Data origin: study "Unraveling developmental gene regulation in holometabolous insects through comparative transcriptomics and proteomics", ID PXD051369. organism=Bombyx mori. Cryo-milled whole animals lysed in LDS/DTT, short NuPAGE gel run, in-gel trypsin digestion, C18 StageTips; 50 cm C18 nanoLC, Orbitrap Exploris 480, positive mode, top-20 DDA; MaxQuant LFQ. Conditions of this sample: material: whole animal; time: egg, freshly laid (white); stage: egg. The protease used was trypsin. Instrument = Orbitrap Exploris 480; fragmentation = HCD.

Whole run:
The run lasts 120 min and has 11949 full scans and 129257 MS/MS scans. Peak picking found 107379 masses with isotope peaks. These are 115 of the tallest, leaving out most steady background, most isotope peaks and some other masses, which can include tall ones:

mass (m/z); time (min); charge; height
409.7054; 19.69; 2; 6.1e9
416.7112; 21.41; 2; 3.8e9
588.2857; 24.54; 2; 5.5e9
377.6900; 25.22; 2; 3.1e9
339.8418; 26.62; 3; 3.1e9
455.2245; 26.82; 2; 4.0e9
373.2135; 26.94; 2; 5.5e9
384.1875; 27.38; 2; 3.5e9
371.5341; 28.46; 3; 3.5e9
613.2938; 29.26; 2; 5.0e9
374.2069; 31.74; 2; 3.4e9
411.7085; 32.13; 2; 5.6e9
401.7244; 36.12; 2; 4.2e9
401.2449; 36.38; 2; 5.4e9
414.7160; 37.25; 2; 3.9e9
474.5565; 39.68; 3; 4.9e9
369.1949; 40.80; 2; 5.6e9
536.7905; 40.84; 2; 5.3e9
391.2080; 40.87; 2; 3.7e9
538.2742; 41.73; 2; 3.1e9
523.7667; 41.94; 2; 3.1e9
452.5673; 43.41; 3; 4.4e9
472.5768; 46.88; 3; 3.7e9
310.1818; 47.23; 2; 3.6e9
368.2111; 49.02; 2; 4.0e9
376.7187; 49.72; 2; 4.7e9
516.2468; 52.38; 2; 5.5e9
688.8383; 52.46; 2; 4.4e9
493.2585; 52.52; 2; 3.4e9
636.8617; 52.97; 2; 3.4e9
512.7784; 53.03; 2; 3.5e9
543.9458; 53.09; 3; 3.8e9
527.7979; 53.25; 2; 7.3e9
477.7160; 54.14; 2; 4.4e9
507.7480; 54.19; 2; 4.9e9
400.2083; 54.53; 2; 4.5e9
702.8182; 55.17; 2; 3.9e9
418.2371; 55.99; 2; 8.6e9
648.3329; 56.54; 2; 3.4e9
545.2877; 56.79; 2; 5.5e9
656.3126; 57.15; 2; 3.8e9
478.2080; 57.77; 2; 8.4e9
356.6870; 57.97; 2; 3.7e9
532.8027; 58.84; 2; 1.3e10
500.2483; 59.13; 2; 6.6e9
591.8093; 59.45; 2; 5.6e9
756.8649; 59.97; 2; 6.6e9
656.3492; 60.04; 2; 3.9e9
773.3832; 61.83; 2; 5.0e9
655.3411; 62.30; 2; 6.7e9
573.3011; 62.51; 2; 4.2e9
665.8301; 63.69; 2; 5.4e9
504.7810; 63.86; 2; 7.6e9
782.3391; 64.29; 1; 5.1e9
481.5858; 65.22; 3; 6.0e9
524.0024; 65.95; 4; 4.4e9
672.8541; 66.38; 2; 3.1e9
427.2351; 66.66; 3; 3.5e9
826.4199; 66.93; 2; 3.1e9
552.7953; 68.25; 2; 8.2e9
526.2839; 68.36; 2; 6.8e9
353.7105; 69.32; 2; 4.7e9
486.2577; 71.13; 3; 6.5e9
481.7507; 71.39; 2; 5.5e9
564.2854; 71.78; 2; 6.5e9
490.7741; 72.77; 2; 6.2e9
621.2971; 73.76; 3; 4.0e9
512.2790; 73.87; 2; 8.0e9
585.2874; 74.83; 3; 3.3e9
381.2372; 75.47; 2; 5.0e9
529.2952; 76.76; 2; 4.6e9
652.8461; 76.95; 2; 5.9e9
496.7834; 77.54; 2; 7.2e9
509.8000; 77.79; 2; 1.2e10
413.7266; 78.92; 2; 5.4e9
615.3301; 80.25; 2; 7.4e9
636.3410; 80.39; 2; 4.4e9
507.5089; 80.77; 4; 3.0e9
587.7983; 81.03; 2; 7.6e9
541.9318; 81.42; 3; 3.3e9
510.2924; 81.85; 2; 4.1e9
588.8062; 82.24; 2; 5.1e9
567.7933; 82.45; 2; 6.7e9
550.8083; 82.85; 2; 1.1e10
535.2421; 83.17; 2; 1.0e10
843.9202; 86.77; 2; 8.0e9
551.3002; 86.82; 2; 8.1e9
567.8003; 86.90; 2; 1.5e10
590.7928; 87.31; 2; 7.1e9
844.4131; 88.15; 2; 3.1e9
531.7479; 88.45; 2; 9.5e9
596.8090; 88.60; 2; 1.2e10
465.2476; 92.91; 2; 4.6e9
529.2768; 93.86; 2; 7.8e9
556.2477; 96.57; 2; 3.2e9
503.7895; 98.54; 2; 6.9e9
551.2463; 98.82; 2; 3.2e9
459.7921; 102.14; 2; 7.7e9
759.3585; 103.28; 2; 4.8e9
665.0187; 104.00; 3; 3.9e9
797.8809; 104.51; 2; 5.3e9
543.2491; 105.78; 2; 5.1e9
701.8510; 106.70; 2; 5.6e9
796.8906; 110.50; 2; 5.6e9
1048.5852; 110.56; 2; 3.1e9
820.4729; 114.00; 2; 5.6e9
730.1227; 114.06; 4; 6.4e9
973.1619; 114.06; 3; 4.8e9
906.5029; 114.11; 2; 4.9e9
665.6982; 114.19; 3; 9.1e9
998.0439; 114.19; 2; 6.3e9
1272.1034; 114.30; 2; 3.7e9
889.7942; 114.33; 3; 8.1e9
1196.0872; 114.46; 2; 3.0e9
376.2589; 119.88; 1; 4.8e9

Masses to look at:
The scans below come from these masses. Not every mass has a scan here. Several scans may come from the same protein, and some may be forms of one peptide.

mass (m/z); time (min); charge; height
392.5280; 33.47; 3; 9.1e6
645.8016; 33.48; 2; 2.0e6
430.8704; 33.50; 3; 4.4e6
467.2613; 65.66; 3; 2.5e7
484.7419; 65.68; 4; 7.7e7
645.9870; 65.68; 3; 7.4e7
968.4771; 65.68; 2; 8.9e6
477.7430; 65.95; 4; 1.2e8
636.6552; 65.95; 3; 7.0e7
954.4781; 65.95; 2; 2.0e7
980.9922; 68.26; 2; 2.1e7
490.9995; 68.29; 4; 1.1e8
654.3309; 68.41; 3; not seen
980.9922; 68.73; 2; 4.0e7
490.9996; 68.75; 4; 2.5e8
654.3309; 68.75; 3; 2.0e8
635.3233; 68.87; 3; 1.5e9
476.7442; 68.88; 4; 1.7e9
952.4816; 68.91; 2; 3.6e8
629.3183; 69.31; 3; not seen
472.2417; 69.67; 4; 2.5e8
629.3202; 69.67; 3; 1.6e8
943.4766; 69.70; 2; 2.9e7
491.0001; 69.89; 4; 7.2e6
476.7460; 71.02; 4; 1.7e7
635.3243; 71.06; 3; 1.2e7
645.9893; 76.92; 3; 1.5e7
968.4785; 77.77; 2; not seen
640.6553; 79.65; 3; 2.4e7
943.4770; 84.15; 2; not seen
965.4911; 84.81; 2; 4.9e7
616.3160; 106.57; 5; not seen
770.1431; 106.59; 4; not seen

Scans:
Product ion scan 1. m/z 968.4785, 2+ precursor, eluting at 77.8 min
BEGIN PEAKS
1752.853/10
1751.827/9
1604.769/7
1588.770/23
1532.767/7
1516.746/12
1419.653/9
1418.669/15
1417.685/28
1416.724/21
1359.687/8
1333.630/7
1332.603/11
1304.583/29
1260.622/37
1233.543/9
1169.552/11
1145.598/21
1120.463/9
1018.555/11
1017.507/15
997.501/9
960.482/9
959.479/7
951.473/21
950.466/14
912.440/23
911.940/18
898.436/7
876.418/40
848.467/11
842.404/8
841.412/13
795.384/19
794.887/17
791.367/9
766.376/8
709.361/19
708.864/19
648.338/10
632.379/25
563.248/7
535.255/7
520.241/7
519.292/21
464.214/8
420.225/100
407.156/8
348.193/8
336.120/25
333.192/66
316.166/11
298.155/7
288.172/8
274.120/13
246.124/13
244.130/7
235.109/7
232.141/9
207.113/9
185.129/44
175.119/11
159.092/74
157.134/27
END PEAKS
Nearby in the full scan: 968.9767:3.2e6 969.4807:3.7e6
Matched peaks: -
Proposed peptides: no reliable match

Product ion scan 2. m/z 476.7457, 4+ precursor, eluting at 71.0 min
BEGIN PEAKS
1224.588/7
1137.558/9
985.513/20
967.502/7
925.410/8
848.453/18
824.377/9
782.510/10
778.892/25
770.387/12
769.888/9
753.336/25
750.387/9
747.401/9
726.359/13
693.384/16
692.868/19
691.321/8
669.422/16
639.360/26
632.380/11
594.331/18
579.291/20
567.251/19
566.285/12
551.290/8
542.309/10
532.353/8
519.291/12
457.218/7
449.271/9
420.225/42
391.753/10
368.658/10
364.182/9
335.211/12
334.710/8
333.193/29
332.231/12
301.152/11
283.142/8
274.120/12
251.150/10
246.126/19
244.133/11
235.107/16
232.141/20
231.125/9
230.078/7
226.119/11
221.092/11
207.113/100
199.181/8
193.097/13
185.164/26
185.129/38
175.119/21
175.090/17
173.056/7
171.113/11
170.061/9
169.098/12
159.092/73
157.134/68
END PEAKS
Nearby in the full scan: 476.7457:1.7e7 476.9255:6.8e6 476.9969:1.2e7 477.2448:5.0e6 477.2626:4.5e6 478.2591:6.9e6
Matched peaks:
m/z 333.193: y2 +WK
m/z 420.225: y3 +S
m/z 519.291: y4 +V
m/z 632.380: y5 +L
m/z 747.401: y6 +D
m/z 848.453: y7 +T
m/z 985.513: y8 +H
m/z 692.868: y12 2+
m/z 750.387: y13 2+ +D
m/z 778.892: y14 2+ +G
m/z 185.129: b2 +IA
m/z 967.502: y8-H2O
m/z 769.888: y14-H2O 2+
m/z 157.134: a2
m/z 230.078: internal-GDG
m/z 159.092: immonium W
m/z 770.387: y14-H2O 2+ M+1
Proposed peptides:
#1 IAYGDGVDKHTDLVSWK (prob. 0.99)

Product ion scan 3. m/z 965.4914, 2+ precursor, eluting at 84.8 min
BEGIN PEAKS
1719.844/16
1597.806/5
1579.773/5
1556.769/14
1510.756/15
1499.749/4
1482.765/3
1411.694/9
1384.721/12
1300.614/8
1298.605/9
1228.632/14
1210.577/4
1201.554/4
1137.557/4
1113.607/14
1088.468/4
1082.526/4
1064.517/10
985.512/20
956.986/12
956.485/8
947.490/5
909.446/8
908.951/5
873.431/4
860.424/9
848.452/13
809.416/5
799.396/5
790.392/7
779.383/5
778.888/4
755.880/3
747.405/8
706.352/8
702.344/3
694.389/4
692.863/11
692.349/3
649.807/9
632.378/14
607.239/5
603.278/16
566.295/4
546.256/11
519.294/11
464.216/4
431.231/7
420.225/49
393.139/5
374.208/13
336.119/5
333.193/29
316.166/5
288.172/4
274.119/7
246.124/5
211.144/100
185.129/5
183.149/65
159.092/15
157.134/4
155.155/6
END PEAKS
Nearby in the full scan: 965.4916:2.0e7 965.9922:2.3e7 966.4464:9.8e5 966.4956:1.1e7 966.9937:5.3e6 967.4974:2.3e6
Matched peaks:
m/z 333.193: y2 +WK
m/z 420.225: y3 +S
m/z 519.294: y4 +V
m/z 632.378: y5 +L
m/z 747.405: y6 +D
m/z 848.452: y7 +T
m/z 985.512: y8 +H
m/z 1113.607: y9 +K
m/z 1228.632: y10 +D
m/z 1384.721: y12 +GV
m/z 692.863: y12 2+
m/z 1499.749: y13 +D
m/z 1556.769: y14 +G
m/z 778.888: y14 2+
m/z 1719.844: y15 +Y
m/z 860.424: y15 2+
m/z 211.144: b2 +(+26)-IA
m/z 374.208: b3 +Y
m/z 431.231: b4 +G
m/z 546.256: b5 +D
m/z 603.278: b6 +G
m/z 702.344: b7 +V
m/z 1082.526: b10 +DKH
m/z 1298.605: b12 +TD
m/z 649.807: b12 2+
m/z 1411.694: b13 +L
m/z 706.352: b13 2+
m/z 1510.756: b14 +V
m/z 755.880: b14 2+
m/z 1597.806: b15 +S
m/z 799.396: b15 2+
m/z 316.166: y2-NH3
m/z 1064.517: b10-H2O
m/z 1579.773: b15-H2O
m/z 790.392: b15-H2O 2+
m/z 183.149: a2
m/z 1482.765: a14
m/z 956.485: p-H2O 2+
m/z 956.986: p-NH3 2+
m/z 246.124: internal-SW-CO
m/z 274.119: internal-SW
m/z 336.119: internal-YGD
m/z 393.139: internal-YGDG
m/z 159.092: immonium W
m/z 779.383: y14 2+ M+1
Proposed peptides:
#1 (+26)-IAYGDGVDKHTDLVSWK (prob. 0.45)
#2 other (prob. 0.55)

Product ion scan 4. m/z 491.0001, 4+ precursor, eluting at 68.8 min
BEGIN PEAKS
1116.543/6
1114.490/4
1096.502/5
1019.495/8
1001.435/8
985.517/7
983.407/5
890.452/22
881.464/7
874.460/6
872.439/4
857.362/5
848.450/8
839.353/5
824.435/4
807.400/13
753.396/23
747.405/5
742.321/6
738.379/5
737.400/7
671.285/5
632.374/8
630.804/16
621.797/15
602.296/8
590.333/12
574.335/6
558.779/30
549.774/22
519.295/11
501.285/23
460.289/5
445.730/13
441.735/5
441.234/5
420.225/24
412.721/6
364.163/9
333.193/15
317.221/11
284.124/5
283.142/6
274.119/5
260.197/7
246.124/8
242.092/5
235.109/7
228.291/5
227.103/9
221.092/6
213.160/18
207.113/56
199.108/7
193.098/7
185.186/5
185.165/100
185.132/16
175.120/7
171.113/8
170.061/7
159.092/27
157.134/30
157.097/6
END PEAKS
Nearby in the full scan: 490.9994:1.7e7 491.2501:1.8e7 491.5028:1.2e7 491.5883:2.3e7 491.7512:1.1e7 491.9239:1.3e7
Compared with scan 2, this peptide measures about 57.02 Da heavier. Recurring here: that scan's b2, y2, y3, y4, y5, y6, y7 and y8. Shifted by that mass, divided by the ion's charge: that scan's y14 2+ to 807.400.
Matched peaks:
m/z 333.193: y2 +WK
m/z 420.225: y3 +S
m/z 519.295: y4 +V
m/z 632.374: y5 +L
m/z 747.405: y6 +D
m/z 848.450: y7 +T
m/z 985.517: y8 +H
m/z 807.400: y14 2+
m/z 185.132: b2 +IA
m/z 501.285: y4-H2O
m/z 1096.502: b10-NH3
m/z 157.134: a2
m/z 159.092: immonium W
Proposed peptides:
#1 IAYGDGVDK(cam)HTDLVSWK (prob. 0.55)
#2 IAYGDGVD(cam)KHTDLVSWK (prob. 0.05)
#3 IAYGD(cam)GVDKHTDLVSWK (prob. 0.05)
#4 IAYGDGVDKH(cam)TDLVSWK (prob. 0.05)
#5 other (prob. 0.30)

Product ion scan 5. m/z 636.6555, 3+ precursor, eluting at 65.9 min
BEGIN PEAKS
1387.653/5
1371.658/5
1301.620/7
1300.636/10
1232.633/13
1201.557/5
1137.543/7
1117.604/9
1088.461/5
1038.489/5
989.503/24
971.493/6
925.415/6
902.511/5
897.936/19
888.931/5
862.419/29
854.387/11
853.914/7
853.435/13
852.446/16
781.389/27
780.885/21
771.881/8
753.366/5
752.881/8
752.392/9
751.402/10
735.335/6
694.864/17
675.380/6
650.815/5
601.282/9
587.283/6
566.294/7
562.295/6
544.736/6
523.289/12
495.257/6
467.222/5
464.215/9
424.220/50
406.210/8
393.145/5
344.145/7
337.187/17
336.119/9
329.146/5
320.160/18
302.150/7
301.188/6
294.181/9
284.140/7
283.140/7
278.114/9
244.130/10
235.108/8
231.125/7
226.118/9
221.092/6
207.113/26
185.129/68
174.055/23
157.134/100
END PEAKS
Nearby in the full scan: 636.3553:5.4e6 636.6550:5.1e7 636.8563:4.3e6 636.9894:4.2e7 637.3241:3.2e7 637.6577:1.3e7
Compared with scan 2, the neutral mass is about 3.99 Da heavier. Recurring here: scan 2's b2. Moved by the same mass: scan 2's y2 to 337.187, y3 to 424.220, y4 to 523.289, y6 to 751.402, y7 to 852.446.
Matched peaks:
m/z 337.187: y2 +W(kyn)K
m/z 424.220: y3 +S
m/z 523.289: y4 +V
m/z 751.402: y6 +DL
m/z 852.446: y7 +T
m/z 989.503: y8 +H
m/z 495.257: y8 2+
m/z 1117.604: y9 +K
m/z 1232.633: y10 +D
m/z 694.864: y12 2+ +GV
m/z 780.885: y14 2+ +GD
m/z 862.419: y15 2+ +Y
m/z 897.936: y16 2+ +A
m/z 185.129: b2 +IA
m/z 320.160: y2-NH3
m/z 406.210: y3-H2O
m/z 971.493: y8-H2O
m/z 771.881: y14-H2O 2+
m/z 853.914: y15-NH3 2+
m/z 888.931: y16-H2O 2+
m/z 157.134: a2
m/z 207.113: internal-AY-CO
m/z 221.092: internal-YG
m/z 235.108: internal-AY
m/z 244.130: internal-DK
m/z 278.114: internal-SW(kyn)
m/z 329.146: internal-GDGV
m/z 336.119: internal-YGD
m/z 467.222: internal-HTDL
m/z 781.389: y14 2+ M+1
Proposed peptides:
#1 IAYGDGVDKHTDLVSW(kyn)K (prob. 0.90)

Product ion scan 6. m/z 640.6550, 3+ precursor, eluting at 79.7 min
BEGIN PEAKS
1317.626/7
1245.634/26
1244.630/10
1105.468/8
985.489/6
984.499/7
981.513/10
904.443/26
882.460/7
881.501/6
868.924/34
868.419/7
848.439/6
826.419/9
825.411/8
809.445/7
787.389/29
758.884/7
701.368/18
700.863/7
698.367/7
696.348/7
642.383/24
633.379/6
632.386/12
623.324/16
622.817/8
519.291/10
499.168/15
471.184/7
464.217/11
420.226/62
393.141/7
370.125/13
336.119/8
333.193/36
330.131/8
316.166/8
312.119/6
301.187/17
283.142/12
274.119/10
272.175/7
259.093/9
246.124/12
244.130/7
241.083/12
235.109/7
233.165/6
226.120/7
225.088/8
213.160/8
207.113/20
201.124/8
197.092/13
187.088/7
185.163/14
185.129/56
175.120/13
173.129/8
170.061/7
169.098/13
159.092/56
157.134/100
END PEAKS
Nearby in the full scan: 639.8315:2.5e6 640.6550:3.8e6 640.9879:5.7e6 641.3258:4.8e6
Compared with scan 2, this peptide measures about 15.99 Da heavier. Shared peaks include that scan's b2, y2, y3, y4 and y5. Shifted by that mass, divided by the ion's charge: scan 2's y12 2+ to 700.863.
Matched peaks:
m/z 333.193: y2 +WK
m/z 420.226: y3 +S
m/z 519.291: y4 +V
m/z 632.386: y5 +L
m/z 1244.630: y10
m/z 622.817: y10 2+
m/z 700.863: y12 2+ +GV
m/z 868.419: y15 2+ +YGD
m/z 185.129: b2 +IA
m/z 316.166: y2-NH3
m/z 157.134: a2
m/z 336.119: internal-YGD
m/z 393.141: internal-YGDG
m/z 159.092: immonium W
Proposed peptides:
#1 IAYGDGVDKH(ox)TDLVSWK (prob. 0.65)
#2 other (prob. 0.35)

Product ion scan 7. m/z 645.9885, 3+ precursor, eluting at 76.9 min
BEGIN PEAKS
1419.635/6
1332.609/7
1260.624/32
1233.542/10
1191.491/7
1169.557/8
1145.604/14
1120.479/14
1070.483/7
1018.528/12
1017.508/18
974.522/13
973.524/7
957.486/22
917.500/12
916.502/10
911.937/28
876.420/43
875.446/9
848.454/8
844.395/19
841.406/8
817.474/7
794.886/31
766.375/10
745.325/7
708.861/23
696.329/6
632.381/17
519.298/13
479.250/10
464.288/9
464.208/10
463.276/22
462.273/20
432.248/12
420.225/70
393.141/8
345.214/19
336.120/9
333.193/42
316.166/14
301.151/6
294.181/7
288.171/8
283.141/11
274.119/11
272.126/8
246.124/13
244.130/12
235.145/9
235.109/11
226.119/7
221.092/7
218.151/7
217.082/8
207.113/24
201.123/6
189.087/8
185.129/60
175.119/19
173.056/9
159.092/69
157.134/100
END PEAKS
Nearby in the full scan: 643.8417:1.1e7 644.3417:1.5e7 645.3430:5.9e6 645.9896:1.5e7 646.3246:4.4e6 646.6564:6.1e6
Matched peaks: -
Proposed peptides: unidentified

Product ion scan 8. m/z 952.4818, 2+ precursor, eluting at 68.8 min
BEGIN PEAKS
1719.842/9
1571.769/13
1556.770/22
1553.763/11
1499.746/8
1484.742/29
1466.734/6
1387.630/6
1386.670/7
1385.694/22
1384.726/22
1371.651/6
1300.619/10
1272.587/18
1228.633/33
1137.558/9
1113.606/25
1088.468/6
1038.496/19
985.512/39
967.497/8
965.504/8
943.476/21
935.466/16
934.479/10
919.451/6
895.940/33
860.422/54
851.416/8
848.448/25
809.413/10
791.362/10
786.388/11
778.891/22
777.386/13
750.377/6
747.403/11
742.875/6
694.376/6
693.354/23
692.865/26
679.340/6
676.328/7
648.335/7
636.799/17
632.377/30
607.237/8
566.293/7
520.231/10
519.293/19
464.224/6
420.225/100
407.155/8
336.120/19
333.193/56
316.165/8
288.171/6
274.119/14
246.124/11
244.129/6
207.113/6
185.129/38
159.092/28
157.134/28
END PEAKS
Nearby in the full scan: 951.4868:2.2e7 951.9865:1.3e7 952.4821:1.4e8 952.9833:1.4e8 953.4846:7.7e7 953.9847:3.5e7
Same neutral mass as scan 2, at another charge, but 2 min earlier. Recurring here: that scan's y4, y5, y6, y7, y8, y12 2+, y13 2+ and y14 2+.
Matched peaks:
m/z 333.193: y2 +WK
m/z 420.225: y3 +S
m/z 519.293: y4 +V
m/z 632.377: y5 +L
m/z 747.403: y6 +D
m/z 848.448: y7 +T
m/z 985.512: y8 +H
m/z 1113.606: y9 +K
m/z 1228.633: y10 +D
m/z 1384.726: y12 +GV
m/z 692.865: y12 2+
m/z 1499.746: y13 +D
m/z 750.377: y13 2+
m/z 1556.770: y14 +G
m/z 778.891: y14 2+
m/z 1719.842: y15 +Y
m/z 860.422: y15 2+
m/z 895.940: y16 2+ +A
m/z 185.129: b2 +IA
m/z 676.328: b7
m/z 791.362: b8 +D
m/z 919.451: b9 +K
m/z 1272.587: b12 +HTD
m/z 636.799: b12 2+
m/z 1484.742: b14 +LV
m/z 742.875: b14 2+
m/z 1571.769: b15 +S
m/z 786.388: b15 2+
m/z 316.165: y2-NH3
m/z 967.497: y8-H2O
m/z 851.416: y15-H2O 2+
m/z 1038.496: b10-H2O
m/z 1466.734: b14-H2O
m/z 1553.763: b15-H2O
m/z 777.386: b15-H2O 2+
m/z 157.134: a2
m/z 648.335: a7
m/z 943.476: p-H2O 2+
m/z 244.129: internal-DK
m/z 246.124: internal-SW-CO
m/z 274.119: internal-SW
m/z 336.120: internal-YGD
m/z 407.155: internal-AYGD
m/z 159.092: immonium W
Proposed peptides:
#1 IAYGDGVDKHTDLVSWK (prob. 0.99)

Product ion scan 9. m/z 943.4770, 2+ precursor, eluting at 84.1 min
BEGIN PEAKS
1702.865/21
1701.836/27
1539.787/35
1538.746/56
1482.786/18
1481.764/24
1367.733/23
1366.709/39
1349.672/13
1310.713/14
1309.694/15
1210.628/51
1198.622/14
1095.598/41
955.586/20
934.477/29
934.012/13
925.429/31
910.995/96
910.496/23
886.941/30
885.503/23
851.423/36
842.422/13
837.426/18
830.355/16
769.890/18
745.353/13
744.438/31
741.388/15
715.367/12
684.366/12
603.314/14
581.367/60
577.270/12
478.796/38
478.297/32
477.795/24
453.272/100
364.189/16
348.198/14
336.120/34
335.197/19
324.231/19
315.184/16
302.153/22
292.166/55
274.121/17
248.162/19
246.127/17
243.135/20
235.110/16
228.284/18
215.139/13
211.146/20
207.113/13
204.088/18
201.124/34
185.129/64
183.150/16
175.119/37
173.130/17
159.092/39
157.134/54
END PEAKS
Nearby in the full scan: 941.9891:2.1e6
Matched peaks:
m/z 1095.598: y9
m/z 1210.628: y10 +D
m/z 1309.694: y11 +V
m/z 1366.709: y12 +G
m/z 1481.764: y13 +D
m/z 741.388: y13 2+
m/z 1538.746: y14 +G
m/z 769.890: y14 2+
m/z 1701.836: y15 +Y
m/z 851.423: y15 2+
m/z 886.941: y16 2+ +A
m/z 185.129: b2 +IA
m/z 348.198: b3 +Y
m/z 577.270: b6 +GDG
m/z 315.184: y2-H2O
m/z 842.422: y15-H2O 2+
m/z 1349.672: b13-H2O
m/z 157.134: a2
m/z 934.477: p-H2O 2+
m/z 336.120: internal-YGD
m/z 159.092: immonium W
Proposed peptides:
#1 IAYGDGVDKHTD(-h2o)LVSWK (prob. 0.10)
#2 IAYGDGVDKHT(-h2o)DLVSWK (prob. 0.10)
#3 IAYGDGVDKHTDLVS(-h2o)WK (prob. 0.05)
#4 other (prob. 0.75)

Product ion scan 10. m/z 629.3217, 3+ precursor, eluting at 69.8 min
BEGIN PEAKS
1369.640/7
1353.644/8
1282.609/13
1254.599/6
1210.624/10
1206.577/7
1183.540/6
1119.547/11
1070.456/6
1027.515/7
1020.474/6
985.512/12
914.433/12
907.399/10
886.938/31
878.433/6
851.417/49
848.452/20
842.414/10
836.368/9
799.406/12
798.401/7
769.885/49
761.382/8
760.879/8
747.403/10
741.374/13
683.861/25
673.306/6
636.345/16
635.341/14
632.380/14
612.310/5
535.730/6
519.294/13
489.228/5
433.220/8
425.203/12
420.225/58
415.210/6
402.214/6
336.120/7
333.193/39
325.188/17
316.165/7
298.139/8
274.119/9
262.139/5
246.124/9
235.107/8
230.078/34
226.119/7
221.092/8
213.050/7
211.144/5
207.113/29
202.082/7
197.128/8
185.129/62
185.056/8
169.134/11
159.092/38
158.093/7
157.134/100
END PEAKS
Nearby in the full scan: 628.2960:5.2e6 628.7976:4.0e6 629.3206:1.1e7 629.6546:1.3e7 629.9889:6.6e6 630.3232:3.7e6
Compared with scan 8, this peptide measures about 18.01 Da lighter. The peaks in common include scan 8's b2, y2, y3, y4, y5, y6, y7 and y8. Shifted by that mass, divided by the ion's charge: scan 8's y10 to 1210.624, y12 2+ to 683.861, y13 2+ to 741.374, y14 2+ to 769.885, y15 2+ to 851.417.
Matched peaks:
m/z 333.193: y2 +WK
m/z 420.225: y3 +S
m/z 519.294: y4 +V
m/z 632.380: y5 +L
m/z 747.403: y6 +D
m/z 848.452: y7 +T
m/z 985.512: y8 +H
m/z 1210.624: y10 +D(-h2o)K
m/z 683.861: y12 2+ +GV
m/z 741.374: y13 2+ +D
m/z 769.885: y14 2+ +G
m/z 851.417: y15 2+ +Y
m/z 886.938: y16 2+ +A
m/z 185.129: b2 +IA
m/z 316.165: y2-NH3
m/z 402.214: y3-H2O
m/z 760.879: y14-H2O 2+
m/z 842.414: y15-H2O 2+
m/z 157.134: a2
m/z 207.113: internal-AY-CO
m/z 221.092: internal-YG
m/z 226.119: internal-D(-h2o)K
m/z 230.078: internal-GDG
m/z 235.107: internal-AY
m/z 246.124: internal-SW-CO
m/z 274.119: internal-SW
m/z 325.188: internal-VD(-h2o)K
m/z 336.120: internal-YGD
m/z 159.092: immonium W
m/z 761.382: y14-H2O 2+ M+1
Proposed peptides:
#1 IAYGDGVD(-h2o)KHTDLVSWK (prob. 0.85)
#2 other (prob. 0.15)

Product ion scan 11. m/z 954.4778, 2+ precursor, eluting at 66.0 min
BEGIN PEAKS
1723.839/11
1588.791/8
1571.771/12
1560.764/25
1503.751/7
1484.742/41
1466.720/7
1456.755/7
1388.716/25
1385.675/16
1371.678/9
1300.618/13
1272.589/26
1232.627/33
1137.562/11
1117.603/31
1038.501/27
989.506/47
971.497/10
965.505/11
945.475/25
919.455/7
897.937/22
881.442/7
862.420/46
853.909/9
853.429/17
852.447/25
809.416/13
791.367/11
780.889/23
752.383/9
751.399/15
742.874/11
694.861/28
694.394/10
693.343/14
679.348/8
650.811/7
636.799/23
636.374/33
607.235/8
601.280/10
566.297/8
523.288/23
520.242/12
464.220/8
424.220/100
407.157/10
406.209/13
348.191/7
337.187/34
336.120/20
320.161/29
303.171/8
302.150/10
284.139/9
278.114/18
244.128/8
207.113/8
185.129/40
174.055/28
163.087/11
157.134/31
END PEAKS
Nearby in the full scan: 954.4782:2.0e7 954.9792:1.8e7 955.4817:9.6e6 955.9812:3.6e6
The same neutral mass as scan 5, in a different charge state and at about the same time. Shared peaks include scan 5's y7, y8, y9, y10, y12 2+, y14 2+, y15 2+ and y16 2+.
Matched peaks:
m/z 337.187: y2 +W(kyn)K
m/z 424.220: y3 +S
m/z 523.288: y4 +V
m/z 636.374: y5 +L
m/z 751.399: y6 +D
m/z 852.447: y7 +T
m/z 989.506: y8 +H
m/z 1117.603: y9 +K
m/z 1232.627: y10 +D
m/z 1388.716: y12 +GV
m/z 694.861: y12 2+
m/z 1503.751: y13 +D
m/z 752.383: y13 2+
m/z 1560.764: y14 +G
m/z 780.889: y14 2+
m/z 1723.839: y15 +Y
m/z 862.420: y15 2+
m/z 897.937: y16 2+ +A
m/z 185.129: b2 +IA
m/z 348.191: b3 +Y
m/z 520.242: b5 +GD
m/z 791.367: b8 +GVD
m/z 919.455: b9 +K
m/z 1272.589: b12 +HTD
m/z 636.799: b12 2+
m/z 1385.675: b13 +L
m/z 693.343: b13 2+
m/z 1484.742: b14 +V
m/z 742.874: b14 2+
m/z 1571.771: b15 +S
m/z 320.161: y2-NH3
m/z 406.209: y3-H2O
m/z 971.497: y8-H2O
m/z 853.909: y15-NH3 2+
m/z 1038.501: b10-H2O
m/z 1466.720: b14-H2O
m/z 157.134: a2
m/z 1456.755: a14
m/z 945.475: p-H2O 2+
m/z 244.128: internal-DK
m/z 278.114: internal-SW(kyn)
m/z 336.120: internal-YGD
m/z 407.157: internal-AYGD
Proposed peptides:
#1 IAYGDGVDKHTDLVSW(kyn)K (prob. 0.90)

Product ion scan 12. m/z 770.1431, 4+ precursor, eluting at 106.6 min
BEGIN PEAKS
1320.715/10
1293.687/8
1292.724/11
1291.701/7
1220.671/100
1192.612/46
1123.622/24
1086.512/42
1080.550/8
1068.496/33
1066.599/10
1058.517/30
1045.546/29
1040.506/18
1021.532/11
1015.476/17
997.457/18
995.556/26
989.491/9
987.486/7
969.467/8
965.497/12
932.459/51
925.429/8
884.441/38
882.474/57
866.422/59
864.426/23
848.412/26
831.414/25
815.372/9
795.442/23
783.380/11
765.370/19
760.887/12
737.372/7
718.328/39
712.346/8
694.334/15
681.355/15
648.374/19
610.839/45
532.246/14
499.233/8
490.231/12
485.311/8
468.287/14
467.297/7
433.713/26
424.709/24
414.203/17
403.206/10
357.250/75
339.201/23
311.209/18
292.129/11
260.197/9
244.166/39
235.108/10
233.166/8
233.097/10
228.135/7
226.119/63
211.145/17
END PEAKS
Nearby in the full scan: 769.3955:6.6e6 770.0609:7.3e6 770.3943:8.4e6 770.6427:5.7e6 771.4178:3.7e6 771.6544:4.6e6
Matched peaks:
m/z 403.206: y3 +NNR
m/z 532.246: y4 +E
m/z 718.328: y5 +W
m/z 831.414: y6 +L
m/z 932.459: y7 +T
m/z 1045.546: y8 +I
m/z 1192.612: y9 +F
m/z 1320.715: y10 +K
Proposed peptides:
#1 IAYGDGVDKHTDLVSWKFITLWENNR (prob. 0.90)

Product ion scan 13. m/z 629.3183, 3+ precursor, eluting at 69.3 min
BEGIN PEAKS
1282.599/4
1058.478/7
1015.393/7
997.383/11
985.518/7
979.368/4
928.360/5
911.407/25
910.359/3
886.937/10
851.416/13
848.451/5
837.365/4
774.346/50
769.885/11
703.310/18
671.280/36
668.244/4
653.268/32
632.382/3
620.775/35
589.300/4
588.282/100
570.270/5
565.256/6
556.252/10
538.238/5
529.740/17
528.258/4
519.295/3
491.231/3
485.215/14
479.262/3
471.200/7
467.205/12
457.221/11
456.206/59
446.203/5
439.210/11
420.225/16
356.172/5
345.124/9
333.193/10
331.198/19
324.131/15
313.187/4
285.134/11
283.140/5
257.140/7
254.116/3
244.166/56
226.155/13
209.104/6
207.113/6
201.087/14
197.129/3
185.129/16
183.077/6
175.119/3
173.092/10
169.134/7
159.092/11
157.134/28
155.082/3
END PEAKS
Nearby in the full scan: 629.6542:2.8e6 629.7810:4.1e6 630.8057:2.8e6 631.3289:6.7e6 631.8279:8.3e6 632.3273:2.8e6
Matched peaks:
m/z 333.193: y2 +WK
m/z 420.225: y3 +S
m/z 519.295: y4 +V
m/z 632.382: y5 +L
m/z 848.451: y7 +TD
m/z 985.518: y8 +H
m/z 769.885: y14 2+
m/z 851.416: y15 2+ +Y
m/z 886.937: y16 2+ +A
m/z 185.129: b2 +IA
m/z 157.134: a2
m/z 159.092: immonium W
Proposed peptides:
#1 IAYGD(-h2o)GVDKHTDLVSWK (prob. 0.40)
#2 IAYGDGVD(-h2o)KHTDLVSWK (prob. 0.35)
#3 other (prob. 0.25)

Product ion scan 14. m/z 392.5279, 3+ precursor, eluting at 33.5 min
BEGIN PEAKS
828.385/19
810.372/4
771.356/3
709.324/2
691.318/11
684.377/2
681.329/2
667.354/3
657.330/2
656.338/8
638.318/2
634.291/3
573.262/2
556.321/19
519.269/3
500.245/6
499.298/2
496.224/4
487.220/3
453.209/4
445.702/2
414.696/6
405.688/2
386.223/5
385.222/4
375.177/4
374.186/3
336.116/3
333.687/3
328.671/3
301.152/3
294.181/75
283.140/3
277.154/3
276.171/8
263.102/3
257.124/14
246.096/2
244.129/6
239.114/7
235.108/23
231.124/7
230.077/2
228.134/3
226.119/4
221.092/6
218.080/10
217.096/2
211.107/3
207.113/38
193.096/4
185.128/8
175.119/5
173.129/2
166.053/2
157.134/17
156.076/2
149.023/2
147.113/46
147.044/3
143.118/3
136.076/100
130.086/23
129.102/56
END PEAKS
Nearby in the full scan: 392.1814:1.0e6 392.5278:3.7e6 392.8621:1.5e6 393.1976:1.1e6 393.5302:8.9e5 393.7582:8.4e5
Against scan 8, this peptide measures about 728.39 Da lighter. The peaks in common include that scan's b2. Shifted by that mass, divided by the ion's charge: that scan's y8 to 257.124 (y2 here), y9 to 385.222 (y3 here), y10 to 500.245 (y4 here), y12 to 656.338 (y6 here), y12 2+ to 328.671 (y6 2+ here).
Matched peaks:
m/z 257.124: y2 +HT
m/z 385.222: y3 +K
m/z 500.245: y4 +D
m/z 656.338: y6 +GV
m/z 328.671: y6 2+
m/z 771.356: y7 +D
m/z 828.385: y8 +G
m/z 414.696: y8 2+
m/z 496.224: y9 2+ +Y
m/z 185.128: b2 +IA
m/z 239.114: y2-H2O
m/z 638.318: y6-H2O
m/z 810.372: y8-H2O
m/z 405.688: y8-H2O 2+
m/z 487.220: y9-H2O 2+
m/z 157.134: a2
m/z 230.077: internal-GDG
m/z 336.116: internal-YGD
m/z 136.076: immonium Y
Proposed peptides:
#1 IAYGDGVDKHT (prob. 0.99)

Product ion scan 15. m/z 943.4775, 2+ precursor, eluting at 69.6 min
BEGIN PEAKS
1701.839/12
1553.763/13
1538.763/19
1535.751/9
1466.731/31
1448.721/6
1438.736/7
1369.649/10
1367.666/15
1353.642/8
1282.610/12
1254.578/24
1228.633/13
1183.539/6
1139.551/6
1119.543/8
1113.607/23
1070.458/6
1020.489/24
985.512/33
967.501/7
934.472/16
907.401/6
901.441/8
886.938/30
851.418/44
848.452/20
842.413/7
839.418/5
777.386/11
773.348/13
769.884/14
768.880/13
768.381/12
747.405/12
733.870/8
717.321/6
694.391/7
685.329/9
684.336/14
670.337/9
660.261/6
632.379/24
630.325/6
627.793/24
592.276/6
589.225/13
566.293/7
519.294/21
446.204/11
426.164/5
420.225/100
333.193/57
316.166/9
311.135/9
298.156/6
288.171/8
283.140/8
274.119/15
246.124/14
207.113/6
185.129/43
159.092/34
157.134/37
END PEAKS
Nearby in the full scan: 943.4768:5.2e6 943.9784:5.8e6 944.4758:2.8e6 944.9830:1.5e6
The same neutral mass as scan 10, in a different charge state and at about the same time. A modification may sit on another residue here, which would move the fragments between the two sites. The peaks in common include scan 10's y4, y5, y6, y7, y8, y14 2+, y15 2+ and y16 2+.
Matched peaks:
m/z 333.193: y2 +WK
m/z 420.225: y3 +S
m/z 519.294: y4 +V
m/z 632.379: y5 +L
m/z 747.405: y6 +D
m/z 848.452: y7 +T
m/z 985.512: y8 +H
m/z 1113.607: y9 +K
m/z 1228.633: y10 +D
m/z 1538.763: y14
m/z 769.884: y14 2+
m/z 1701.839: y15 +Y
m/z 851.418: y15 2+
m/z 886.938: y16 2+ +A
m/z 185.129: b2 +IA
m/z 773.348: b8
m/z 901.441: b9 +K
m/z 1139.551: b11 +HT
m/z 1254.578: b12 +D
m/z 627.793: b12 2+
m/z 1367.666: b13 +L
m/z 684.336: b13 2+
m/z 1466.731: b14 +V
m/z 733.870: b14 2+
m/z 1553.763: b15 +S
m/z 777.386: b15 2+
m/z 316.166: y2-NH3
m/z 967.501: y8-H2O
m/z 842.413: y15-H2O 2+
m/z 1020.489: b10-H2O
m/z 1448.721: b14-H2O
m/z 1535.751: b15-H2O
m/z 768.381: b15-H2O 2+
m/z 157.134: a2
m/z 1438.736: a14
m/z 934.472: p-H2O 2+
m/z 246.124: internal-SW-CO
m/z 274.119: internal-SW
m/z 311.135: internal-GD(-h2o)GV
m/z 159.092: immonium W
m/z 768.880: b15-H2O 2+ M+1
Proposed peptides:
#1 IAYGD(-h2o)GVDKHTDLVSWK (prob. 0.85)
#2 other (prob. 0.15)

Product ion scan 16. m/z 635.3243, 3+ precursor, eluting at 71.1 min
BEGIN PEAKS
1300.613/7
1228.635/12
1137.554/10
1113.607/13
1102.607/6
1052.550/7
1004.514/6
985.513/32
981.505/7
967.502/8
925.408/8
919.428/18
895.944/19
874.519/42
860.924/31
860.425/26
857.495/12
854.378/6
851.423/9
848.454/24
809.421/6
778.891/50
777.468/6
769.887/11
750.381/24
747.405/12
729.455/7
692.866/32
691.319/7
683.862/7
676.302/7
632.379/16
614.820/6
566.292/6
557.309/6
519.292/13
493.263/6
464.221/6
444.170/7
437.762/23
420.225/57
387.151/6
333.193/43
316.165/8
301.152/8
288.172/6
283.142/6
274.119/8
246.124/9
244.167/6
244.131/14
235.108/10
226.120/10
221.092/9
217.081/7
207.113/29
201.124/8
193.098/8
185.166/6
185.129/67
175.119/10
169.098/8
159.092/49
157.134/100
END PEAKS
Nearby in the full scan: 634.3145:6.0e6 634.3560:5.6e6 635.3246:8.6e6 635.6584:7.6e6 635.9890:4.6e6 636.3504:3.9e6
The same neutral mass as scan 8, at another charge, but 2 min later. The peaks in common include scan 8's y8, y9, y10, y12 2+, y13 2+, y14 2+, y15 2+ and y16 2+.
Matched peaks:
m/z 333.193: y2 +WK
m/z 420.225: y3 +S
m/z 519.292: y4 +V
m/z 632.379: y5 +L
m/z 747.405: y6 +D
m/z 848.454: y7 +T
m/z 985.513: y8 +H
m/z 493.263: y8 2+
m/z 1113.607: y9 +K
m/z 557.309: y9 2+
m/z 1228.635: y10 +D
m/z 614.820: y10 2+
m/z 692.866: y12 2+ +GV
m/z 750.381: y13 2+ +D
m/z 778.891: y14 2+ +G
m/z 860.425: y15 2+ +Y
m/z 895.944: y16 2+ +A
m/z 185.129: b2 +IA
m/z 316.165: y2-NH3
m/z 967.502: y8-H2O
m/z 683.862: y12-H2O 2+
m/z 769.887: y14-H2O 2+
m/z 851.423: y15-H2O 2+
m/z 157.134: a2
m/z 193.098: internal-YG-CO
m/z 207.113: internal-AY-CO
m/z 217.081: internal-TD
m/z 221.092: internal-YG
m/z 235.108: internal-AY
m/z 244.131: internal-DK
m/z 246.124: internal-SW-CO
m/z 274.119: internal-SW
m/z 387.151: internal-DGVD
m/z 159.092: immonium W
m/z 860.924: y15 2+ M+1
Proposed peptides:
#1 IAYGDGVDKHTDLVSWK (prob. 0.99)

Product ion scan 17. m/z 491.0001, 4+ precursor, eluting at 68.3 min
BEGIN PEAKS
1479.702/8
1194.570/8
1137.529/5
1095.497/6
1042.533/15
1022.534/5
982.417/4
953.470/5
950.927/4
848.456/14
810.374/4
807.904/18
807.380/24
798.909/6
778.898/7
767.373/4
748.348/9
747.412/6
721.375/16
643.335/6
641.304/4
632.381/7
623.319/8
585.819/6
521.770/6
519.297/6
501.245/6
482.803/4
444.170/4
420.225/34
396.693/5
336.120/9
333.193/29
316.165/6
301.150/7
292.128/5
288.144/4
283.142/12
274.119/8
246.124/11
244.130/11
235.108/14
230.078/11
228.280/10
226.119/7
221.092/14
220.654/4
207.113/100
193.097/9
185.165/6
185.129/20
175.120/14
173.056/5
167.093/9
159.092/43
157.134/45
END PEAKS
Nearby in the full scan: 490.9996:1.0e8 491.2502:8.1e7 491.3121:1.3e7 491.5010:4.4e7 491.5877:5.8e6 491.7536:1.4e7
Against scan 2, this peptide measures about 57.02 Da heavier. The peaks in common include scan 2's b2, y2, y3, y4, y5, y6 and y7. Moved by the same mass, divided by the ion's charge: that scan's y8 to 1042.533, y12 2+ to 721.375, y13 2+ to 778.898.
Matched peaks:
m/z 333.193: y2 +WK
m/z 420.225: y3 +S
m/z 519.297: y4 +V
m/z 632.381: y5 +L
m/z 747.412: y6 +D
m/z 848.456: y7 +T
m/z 1042.533: y8 +H(cam)
m/z 521.770: y8 2+
m/z 585.819: y9 2+ +K
m/z 643.335: y10 2+ +D
m/z 721.375: y12 2+ +GV
m/z 778.898: y13 2+ +D
m/z 185.129: b2 +IA
m/z 316.165: y2-NH3
m/z 157.134: a2
m/z 230.078: internal-GDG
m/z 292.128: internal-AYG
m/z 336.120: internal-YGD
m/z 159.092: immonium W
Proposed peptides:
#1 IAYGDGVDKH(cam)TDLVSWK (prob. 0.90)

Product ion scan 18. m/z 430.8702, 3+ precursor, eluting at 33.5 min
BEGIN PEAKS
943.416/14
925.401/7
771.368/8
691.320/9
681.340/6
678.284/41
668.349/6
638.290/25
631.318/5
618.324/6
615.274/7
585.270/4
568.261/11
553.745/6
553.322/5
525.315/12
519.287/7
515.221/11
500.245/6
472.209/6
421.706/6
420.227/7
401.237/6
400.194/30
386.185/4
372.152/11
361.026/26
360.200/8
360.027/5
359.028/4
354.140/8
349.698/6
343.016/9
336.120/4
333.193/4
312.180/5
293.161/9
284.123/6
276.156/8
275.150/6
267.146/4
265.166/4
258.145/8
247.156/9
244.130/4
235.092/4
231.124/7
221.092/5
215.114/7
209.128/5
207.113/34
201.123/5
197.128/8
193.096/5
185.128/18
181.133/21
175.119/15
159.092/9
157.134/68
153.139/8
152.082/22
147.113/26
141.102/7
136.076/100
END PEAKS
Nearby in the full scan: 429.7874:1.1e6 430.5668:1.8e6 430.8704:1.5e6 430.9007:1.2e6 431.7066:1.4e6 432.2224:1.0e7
Compared with scan 14, this peptide measures about 115.03 Da heavier. The two peak together, so the shorter may have broken off the longer in the ion source. Shared peaks include that scan's b2. Moved by the same mass, divided by the ion's charge: that scan's y2 to 372.152 (y3 here), y3 to 500.245 (y4 here), y4 to 615.274 (y5 here), y6 to 771.368 (y7 here), y6 2+ to 386.185 (y7 2+ here).
Matched peaks:
m/z 235.092: y2 +TD
m/z 372.152: y3 +H
m/z 500.245: y4 +K
m/z 615.274: y5 +D
m/z 771.368: y7 +GV
m/z 386.185: y7 2+
m/z 943.416: y9 +GD
m/z 472.209: y9 2+
m/z 553.745: y10 2+ +Y
m/z 185.128: b2 +IA
m/z 354.140: y3-H2O
m/z 925.401: y9-H2O
m/z 157.134: a2
m/z 336.120: internal-YGD
m/z 136.076: immonium Y
Proposed peptides:
#1 IAYGDGVDKHTD (prob. 0.99)

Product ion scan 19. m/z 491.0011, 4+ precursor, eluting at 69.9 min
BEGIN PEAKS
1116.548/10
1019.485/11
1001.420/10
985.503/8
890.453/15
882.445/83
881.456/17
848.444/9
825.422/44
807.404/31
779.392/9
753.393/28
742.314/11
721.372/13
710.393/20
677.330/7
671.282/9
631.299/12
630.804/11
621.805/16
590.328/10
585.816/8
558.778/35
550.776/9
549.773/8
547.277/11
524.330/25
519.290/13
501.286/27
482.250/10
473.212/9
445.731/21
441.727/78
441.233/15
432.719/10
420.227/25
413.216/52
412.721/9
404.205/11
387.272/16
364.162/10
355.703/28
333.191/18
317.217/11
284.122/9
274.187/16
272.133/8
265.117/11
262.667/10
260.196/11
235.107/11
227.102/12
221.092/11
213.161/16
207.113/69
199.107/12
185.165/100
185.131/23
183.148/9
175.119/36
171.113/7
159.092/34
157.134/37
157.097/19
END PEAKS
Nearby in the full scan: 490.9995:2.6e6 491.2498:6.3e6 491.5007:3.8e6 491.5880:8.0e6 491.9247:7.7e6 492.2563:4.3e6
The same precursor as scan 17, but 2 min later. A modification may sit on another residue here, which would move the fragments between the two sites. Shared peaks include scan 17's b2, y2, y3, y4, y7, y9 2+ and y12 2+.
Matched peaks:
m/z 333.191: y2 +WK
m/z 420.227: y3 +S
m/z 519.290: y4 +V
m/z 848.444: y7 +TDL
m/z 985.503: y8 +H
m/z 585.816: y9 2+ +K(cam)
m/z 721.372: y12 2+ +GVD
m/z 807.404: y14 2+ +GD
m/z 404.205: y14 4+
m/z 185.131: b2 +IA
m/z 501.286: y4-H2O
m/z 157.134: a2
m/z 159.092: immonium W
Proposed peptides:
#1 IAYGDGVDK(cam)HTDLVSWK (prob. 0.65)
#2 IAYGDGVDKH(cam)TDLVSWK (prob. 0.05)
#3 other (prob. 0.30)

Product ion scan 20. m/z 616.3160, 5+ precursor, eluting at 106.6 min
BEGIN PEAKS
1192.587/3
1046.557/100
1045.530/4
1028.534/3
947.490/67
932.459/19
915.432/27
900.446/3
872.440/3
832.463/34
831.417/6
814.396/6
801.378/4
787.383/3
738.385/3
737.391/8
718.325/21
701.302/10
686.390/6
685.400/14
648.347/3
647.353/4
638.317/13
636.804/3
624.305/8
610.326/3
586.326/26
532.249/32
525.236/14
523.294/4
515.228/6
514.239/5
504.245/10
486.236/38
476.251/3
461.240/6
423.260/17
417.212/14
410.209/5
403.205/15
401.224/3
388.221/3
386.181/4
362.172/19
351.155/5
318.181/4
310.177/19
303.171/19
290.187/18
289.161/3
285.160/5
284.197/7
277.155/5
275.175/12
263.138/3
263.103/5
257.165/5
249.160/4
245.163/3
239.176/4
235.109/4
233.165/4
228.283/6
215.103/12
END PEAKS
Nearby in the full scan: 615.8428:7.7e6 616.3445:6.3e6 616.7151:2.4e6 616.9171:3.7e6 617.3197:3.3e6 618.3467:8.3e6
The same neutral mass as scan 12, at another charge and at about the same time. Recurring here: that scan's y3, y4, y5, y6, y7 and y8.
Matched peaks:
m/z 289.161: y2 +NR
m/z 403.205: y3 +N
m/z 532.249: y4 +E
m/z 718.325: y5 +W
m/z 831.417: y6 +L
m/z 932.459: y7 +T
m/z 1045.530: y8 +I
m/z 636.804: b12 2+
m/z 386.181: y3-NH3
m/z 514.239: y4-H2O
m/z 515.228: y4-NH3
m/z 701.302: y5-NH3
m/z 351.155: y5-NH3 2+
m/z 814.396: y6-NH3
m/z 915.432: y7-NH3
m/z 1028.534: y8-NH3
Proposed peptides:
#1 IAYGDGVDKHTDLVSWKFITLWENNR (prob. 0.90)
Probable co-eluting peptide: AIVDFVYLYK (2+), giving b3 284.197, y2 310.177, y3 423.260, y4 586.326, y6 832.463, y7 947.490, y8 1046.557

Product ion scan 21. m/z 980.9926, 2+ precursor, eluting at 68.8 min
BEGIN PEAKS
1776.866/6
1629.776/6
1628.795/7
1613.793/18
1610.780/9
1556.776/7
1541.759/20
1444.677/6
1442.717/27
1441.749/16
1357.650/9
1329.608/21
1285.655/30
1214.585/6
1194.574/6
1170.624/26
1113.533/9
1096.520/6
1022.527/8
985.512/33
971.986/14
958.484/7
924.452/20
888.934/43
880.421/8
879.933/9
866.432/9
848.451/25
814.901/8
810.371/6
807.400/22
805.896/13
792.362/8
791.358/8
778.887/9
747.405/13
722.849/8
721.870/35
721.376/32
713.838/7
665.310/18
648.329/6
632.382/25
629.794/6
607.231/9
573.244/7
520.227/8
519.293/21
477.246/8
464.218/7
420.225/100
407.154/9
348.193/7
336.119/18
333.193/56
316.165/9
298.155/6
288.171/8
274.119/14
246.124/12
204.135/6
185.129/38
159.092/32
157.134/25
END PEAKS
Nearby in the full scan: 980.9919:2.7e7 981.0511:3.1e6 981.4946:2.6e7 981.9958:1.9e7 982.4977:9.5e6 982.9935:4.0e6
Same neutral mass as scan 17, in a different charge state and at about the same time. A modification may sit on another residue here, which would move the fragments between the two sites. The peaks in common include scan 17's y2, y3, y4, y5, y6, y7, y12 2+ and y13 2+.
Matched peaks:
m/z 333.193: y2 +WK
m/z 420.225: y3 +S
m/z 519.293: y4 +V
m/z 632.382: y5 +L
m/z 747.405: y6 +D
m/z 848.451: y7 +T
m/z 985.512: y8 +H
m/z 1170.624: y9 +K(cam)
m/z 1285.655: y10 +D
m/z 1441.749: y12 +GV
m/z 721.376: y12 2+
m/z 1556.776: y13 +D
m/z 778.887: y13 2+
m/z 1613.793: y14 +G
m/z 807.400: y14 2+
m/z 1776.866: y15 +Y
m/z 888.934: y15 2+
m/z 924.452: y16 2+ +A
m/z 185.129: b2 +IA
m/z 348.193: b3 +Y
m/z 791.358: b8
m/z 1113.533: b10 +K(cam)H
m/z 1214.585: b11 +T
m/z 1329.608: b12 +D
m/z 665.310: b12 2+
m/z 1541.759: b14 +LV
m/z 1628.795: b15 +S
m/z 814.901: b15 2+
m/z 316.165: y2-NH3
m/z 879.933: y15-H2O 2+
m/z 880.421: y15-NH3 2+
m/z 1610.780: b15-H2O
m/z 805.896: b15-H2O 2+
m/z 157.134: a2
m/z 971.986: p-H2O 2+
m/z 246.124: internal-SW-CO
m/z 274.119: internal-SW
m/z 336.119: internal-YGD
m/z 407.154: internal-AYGD
m/z 159.092: immonium W
Proposed peptides:
#1 IAYGDGVDK(cam)HTDLVSWK (prob. 0.90)

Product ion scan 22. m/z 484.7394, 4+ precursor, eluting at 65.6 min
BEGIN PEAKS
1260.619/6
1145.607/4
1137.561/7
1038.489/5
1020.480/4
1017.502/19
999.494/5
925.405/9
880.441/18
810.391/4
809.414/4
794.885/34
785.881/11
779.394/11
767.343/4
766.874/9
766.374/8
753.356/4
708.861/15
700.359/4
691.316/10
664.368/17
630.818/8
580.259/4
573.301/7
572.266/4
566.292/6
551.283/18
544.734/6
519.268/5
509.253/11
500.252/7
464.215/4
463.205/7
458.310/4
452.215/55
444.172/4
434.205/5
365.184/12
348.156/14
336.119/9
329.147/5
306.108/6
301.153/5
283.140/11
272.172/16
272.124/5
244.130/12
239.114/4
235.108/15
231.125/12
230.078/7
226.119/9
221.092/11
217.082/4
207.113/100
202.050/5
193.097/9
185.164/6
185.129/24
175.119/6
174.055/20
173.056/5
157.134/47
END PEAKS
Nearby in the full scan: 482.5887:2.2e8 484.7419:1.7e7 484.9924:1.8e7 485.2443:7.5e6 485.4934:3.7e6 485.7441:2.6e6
Compared with scan 21, the neutral mass is about 25.04 Da lighter. The peaks in common include that scan's b2. Moved by the same mass, divided by the ion's charge: scan 21's y9 to 1145.607, y10 to 1260.619, y12 2+ to 708.861, y13 2+ to 766.374, y14 2+ to 794.885.
Matched peaks:
m/z 365.184: y2 +W(diox)K
m/z 452.215: y3 +S
m/z 551.283: y4 +V
m/z 664.368: y5 +L
m/z 779.394: y6 +D
m/z 880.441: y7 +T
m/z 1017.502: y8 +H
m/z 509.253: y8 2+
m/z 1145.607: y9 +K
m/z 573.301: y9 2+
m/z 1260.619: y10 +D
m/z 630.818: y10 2+
m/z 708.861: y12 2+ +GV
m/z 766.374: y13 2+ +D
m/z 794.885: y14 2+ +G
m/z 185.129: b2 +IA
m/z 348.156: y2-NH3
m/z 434.205: y3-H2O
m/z 999.494: y8-H2O
m/z 500.252: y8-H2O 2+
m/z 785.881: y14-H2O 2+
m/z 157.134: a2
m/z 173.056: internal-GD
m/z 193.097: internal-YG-CO
m/z 207.113: internal-AY-CO
m/z 217.082: internal-TD
m/z 221.092: internal-YG
m/z 230.078: internal-GDG
m/z 235.108: internal-AY
m/z 239.114: internal-HT
m/z 244.130: internal-DK
m/z 272.124: internal-DGV
m/z 306.108: internal-SW(diox)
m/z 329.147: internal-GDGV
m/z 336.119: internal-YGD
m/z 766.874: y13 2+ M+1
Proposed peptides:
#1 IAYGDGVDKHTDLVSW(diox)K (prob. 0.90)

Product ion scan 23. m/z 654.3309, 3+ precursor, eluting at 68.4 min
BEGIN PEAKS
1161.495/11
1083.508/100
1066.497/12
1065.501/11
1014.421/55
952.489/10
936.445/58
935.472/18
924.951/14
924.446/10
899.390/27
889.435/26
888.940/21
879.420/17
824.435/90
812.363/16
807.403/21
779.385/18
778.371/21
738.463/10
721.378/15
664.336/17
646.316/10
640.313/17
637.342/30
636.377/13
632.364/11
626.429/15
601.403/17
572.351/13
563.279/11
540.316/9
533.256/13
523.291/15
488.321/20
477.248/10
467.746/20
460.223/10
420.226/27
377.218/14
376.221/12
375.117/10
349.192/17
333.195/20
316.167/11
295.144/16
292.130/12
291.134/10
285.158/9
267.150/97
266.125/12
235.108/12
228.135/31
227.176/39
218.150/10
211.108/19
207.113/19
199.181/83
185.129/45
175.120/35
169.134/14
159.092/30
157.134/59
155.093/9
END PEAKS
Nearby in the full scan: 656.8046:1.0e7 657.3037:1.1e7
Matched peaks:
m/z 333.195: y2 +WK
m/z 420.226: y3 +S
m/z 721.378: y12 2+
m/z 807.403: y14 2+ +GD
m/z 888.940: y15 2+ +Y
m/z 924.446: y16 2+ +A
m/z 185.129: b2 +IA
m/z 316.167: y2-NH3
m/z 157.134: a2
m/z 159.092: immonium W
m/z 889.435: y15 2+ M+1
m/z 924.951: y16 2+ M+1
Proposed peptides:
#1 IAYGDGVDK(cam)HTDLVSWK (prob. 0.40)
#2 IAYGDGVDKH(cam)TDLVSWK (prob. 0.25)
#3 other (prob. 0.35)

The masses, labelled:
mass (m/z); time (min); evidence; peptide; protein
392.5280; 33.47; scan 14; IAYGDGVDKHT; Low molecular mass lipoprotein PBMHP-12 (P09335)
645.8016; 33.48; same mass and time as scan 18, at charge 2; IAYGDGVDKHTD; Low molecular mass lipoprotein PBMHP-12 (P09335)
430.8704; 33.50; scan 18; IAYGDGVDKHTD; Low molecular mass lipoprotein PBMHP-12 (P09335)
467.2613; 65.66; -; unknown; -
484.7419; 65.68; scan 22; IAYGDGVDKHTDLVSW(diox)K; Low molecular mass lipoprotein PBMHP-12 (P09335)
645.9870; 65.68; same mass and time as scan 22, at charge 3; IAYGDGVDKHTDLVSW(diox)K; Low molecular mass lipoprotein PBMHP-12 (P09335)
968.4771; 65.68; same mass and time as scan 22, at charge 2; IAYGDGVDKHTDLVSW(diox)K; Low molecular mass lipoprotein PBMHP-12 (P09335)
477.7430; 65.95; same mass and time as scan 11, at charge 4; IAYGDGVDKHTDLVSW(kyn)K; Low molecular mass lipoprotein PBMHP-12 (P09335)
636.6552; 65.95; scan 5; IAYGDGVDKHTDLVSW(kyn)K; Low molecular mass lipoprotein PBMHP-12 (P09335)
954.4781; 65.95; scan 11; IAYGDGVDKHTDLVSW(kyn)K; Low molecular mass lipoprotein PBMHP-12 (P09335)
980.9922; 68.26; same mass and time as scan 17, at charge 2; IAYGDGVDKH(cam)TDLVSWK; Low molecular mass lipoprotein PBMHP-12 (P09335)
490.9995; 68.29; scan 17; IAYGDGVDKH(cam)TDLVSWK; Low molecular mass lipoprotein PBMHP-12 (P09335)
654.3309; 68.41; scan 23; IAYGDGVDK(cam)HTDLVSWK (only a guess); Low molecular mass lipoprotein PBMHP-12 (P09335), if the peptide is right
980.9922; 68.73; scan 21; IAYGDGVDK(cam)HTDLVSWK; Low molecular mass lipoprotein PBMHP-12 (P09335)
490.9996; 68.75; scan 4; IAYGDGVDK(cam)HTDLVSWK (uncertain); Low molecular mass lipoprotein PBMHP-12 (P09335), if the peptide is right
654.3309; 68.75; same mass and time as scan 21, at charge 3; IAYGDGVDK(cam)HTDLVSWK; Low molecular mass lipoprotein PBMHP-12 (P09335)
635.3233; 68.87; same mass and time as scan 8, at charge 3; IAYGDGVDKHTDLVSWK; Low molecular mass lipoprotein PBMHP-12 (P09335)
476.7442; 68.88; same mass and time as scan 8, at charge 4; IAYGDGVDKHTDLVSWK; Low molecular mass lipoprotein PBMHP-12 (P09335)
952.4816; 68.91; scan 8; IAYGDGVDKHTDLVSWK; Low molecular mass lipoprotein PBMHP-12 (P09335)
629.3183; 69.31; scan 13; IAYGD(-h2o)GVDKHTDLVSWK (only a guess); Low molecular mass lipoprotein PBMHP-12 (P09335), if the peptide is right
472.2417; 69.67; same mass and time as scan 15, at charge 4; IAYGD(-h2o)GVDKHTDLVSWK; Low molecular mass lipoprotein PBMHP-12 (P09335)
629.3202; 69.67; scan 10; IAYGDGVD(-h2o)KHTDLVSWK; Low molecular mass lipoprotein PBMHP-12 (P09335)
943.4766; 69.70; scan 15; IAYGD(-h2o)GVDKHTDLVSWK; Low molecular mass lipoprotein PBMHP-12 (P09335)
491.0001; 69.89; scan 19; IAYGDGVDK(cam)HTDLVSWK (uncertain); Low molecular mass lipoprotein PBMHP-12 (P09335), if the peptide is right
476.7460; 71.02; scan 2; IAYGDGVDKHTDLVSWK; Low molecular mass lipoprotein PBMHP-12 (P09335)
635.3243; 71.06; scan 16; IAYGDGVDKHTDLVSWK; Low molecular mass lipoprotein PBMHP-12 (P09335)
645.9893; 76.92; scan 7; unknown; -
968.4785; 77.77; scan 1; unknown; -
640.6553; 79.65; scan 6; IAYGDGVDKH(ox)TDLVSWK (uncertain); Low molecular mass lipoprotein PBMHP-12 (P09335), if the peptide is right
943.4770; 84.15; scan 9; IAYGDGVDKHTD(-h2o)LVSWK (only a guess); Low molecular mass lipoprotein PBMHP-12 (P09335), if the peptide is right
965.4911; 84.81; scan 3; (+26)-IAYGDGVDKHTDLVSWK (only a guess); Low molecular mass lipoprotein PBMHP-12 (P09335), if the peptide is right
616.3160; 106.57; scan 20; IAYGDGVDKHTDLVSWKFITLWENNR; Low molecular mass lipoprotein PBMHP-12 (P09335)
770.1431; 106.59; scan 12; IAYGDGVDKHTDLVSWKFITLWENNR; Low molecular mass lipoprotein PBMHP-12 (P09335)

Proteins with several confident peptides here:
- Scans 2, 5, 8, 10, 11, 12, 14, 15, 16, 17, 18, 20, 21 and 22: 4 peptides of Low molecular mass lipoprotein PBMHP-12 (P09335). These scans cover residues 137-162 of its 264 residues. Scans 3, 4, 6, 9, 13, 19 and 23 may belong here too.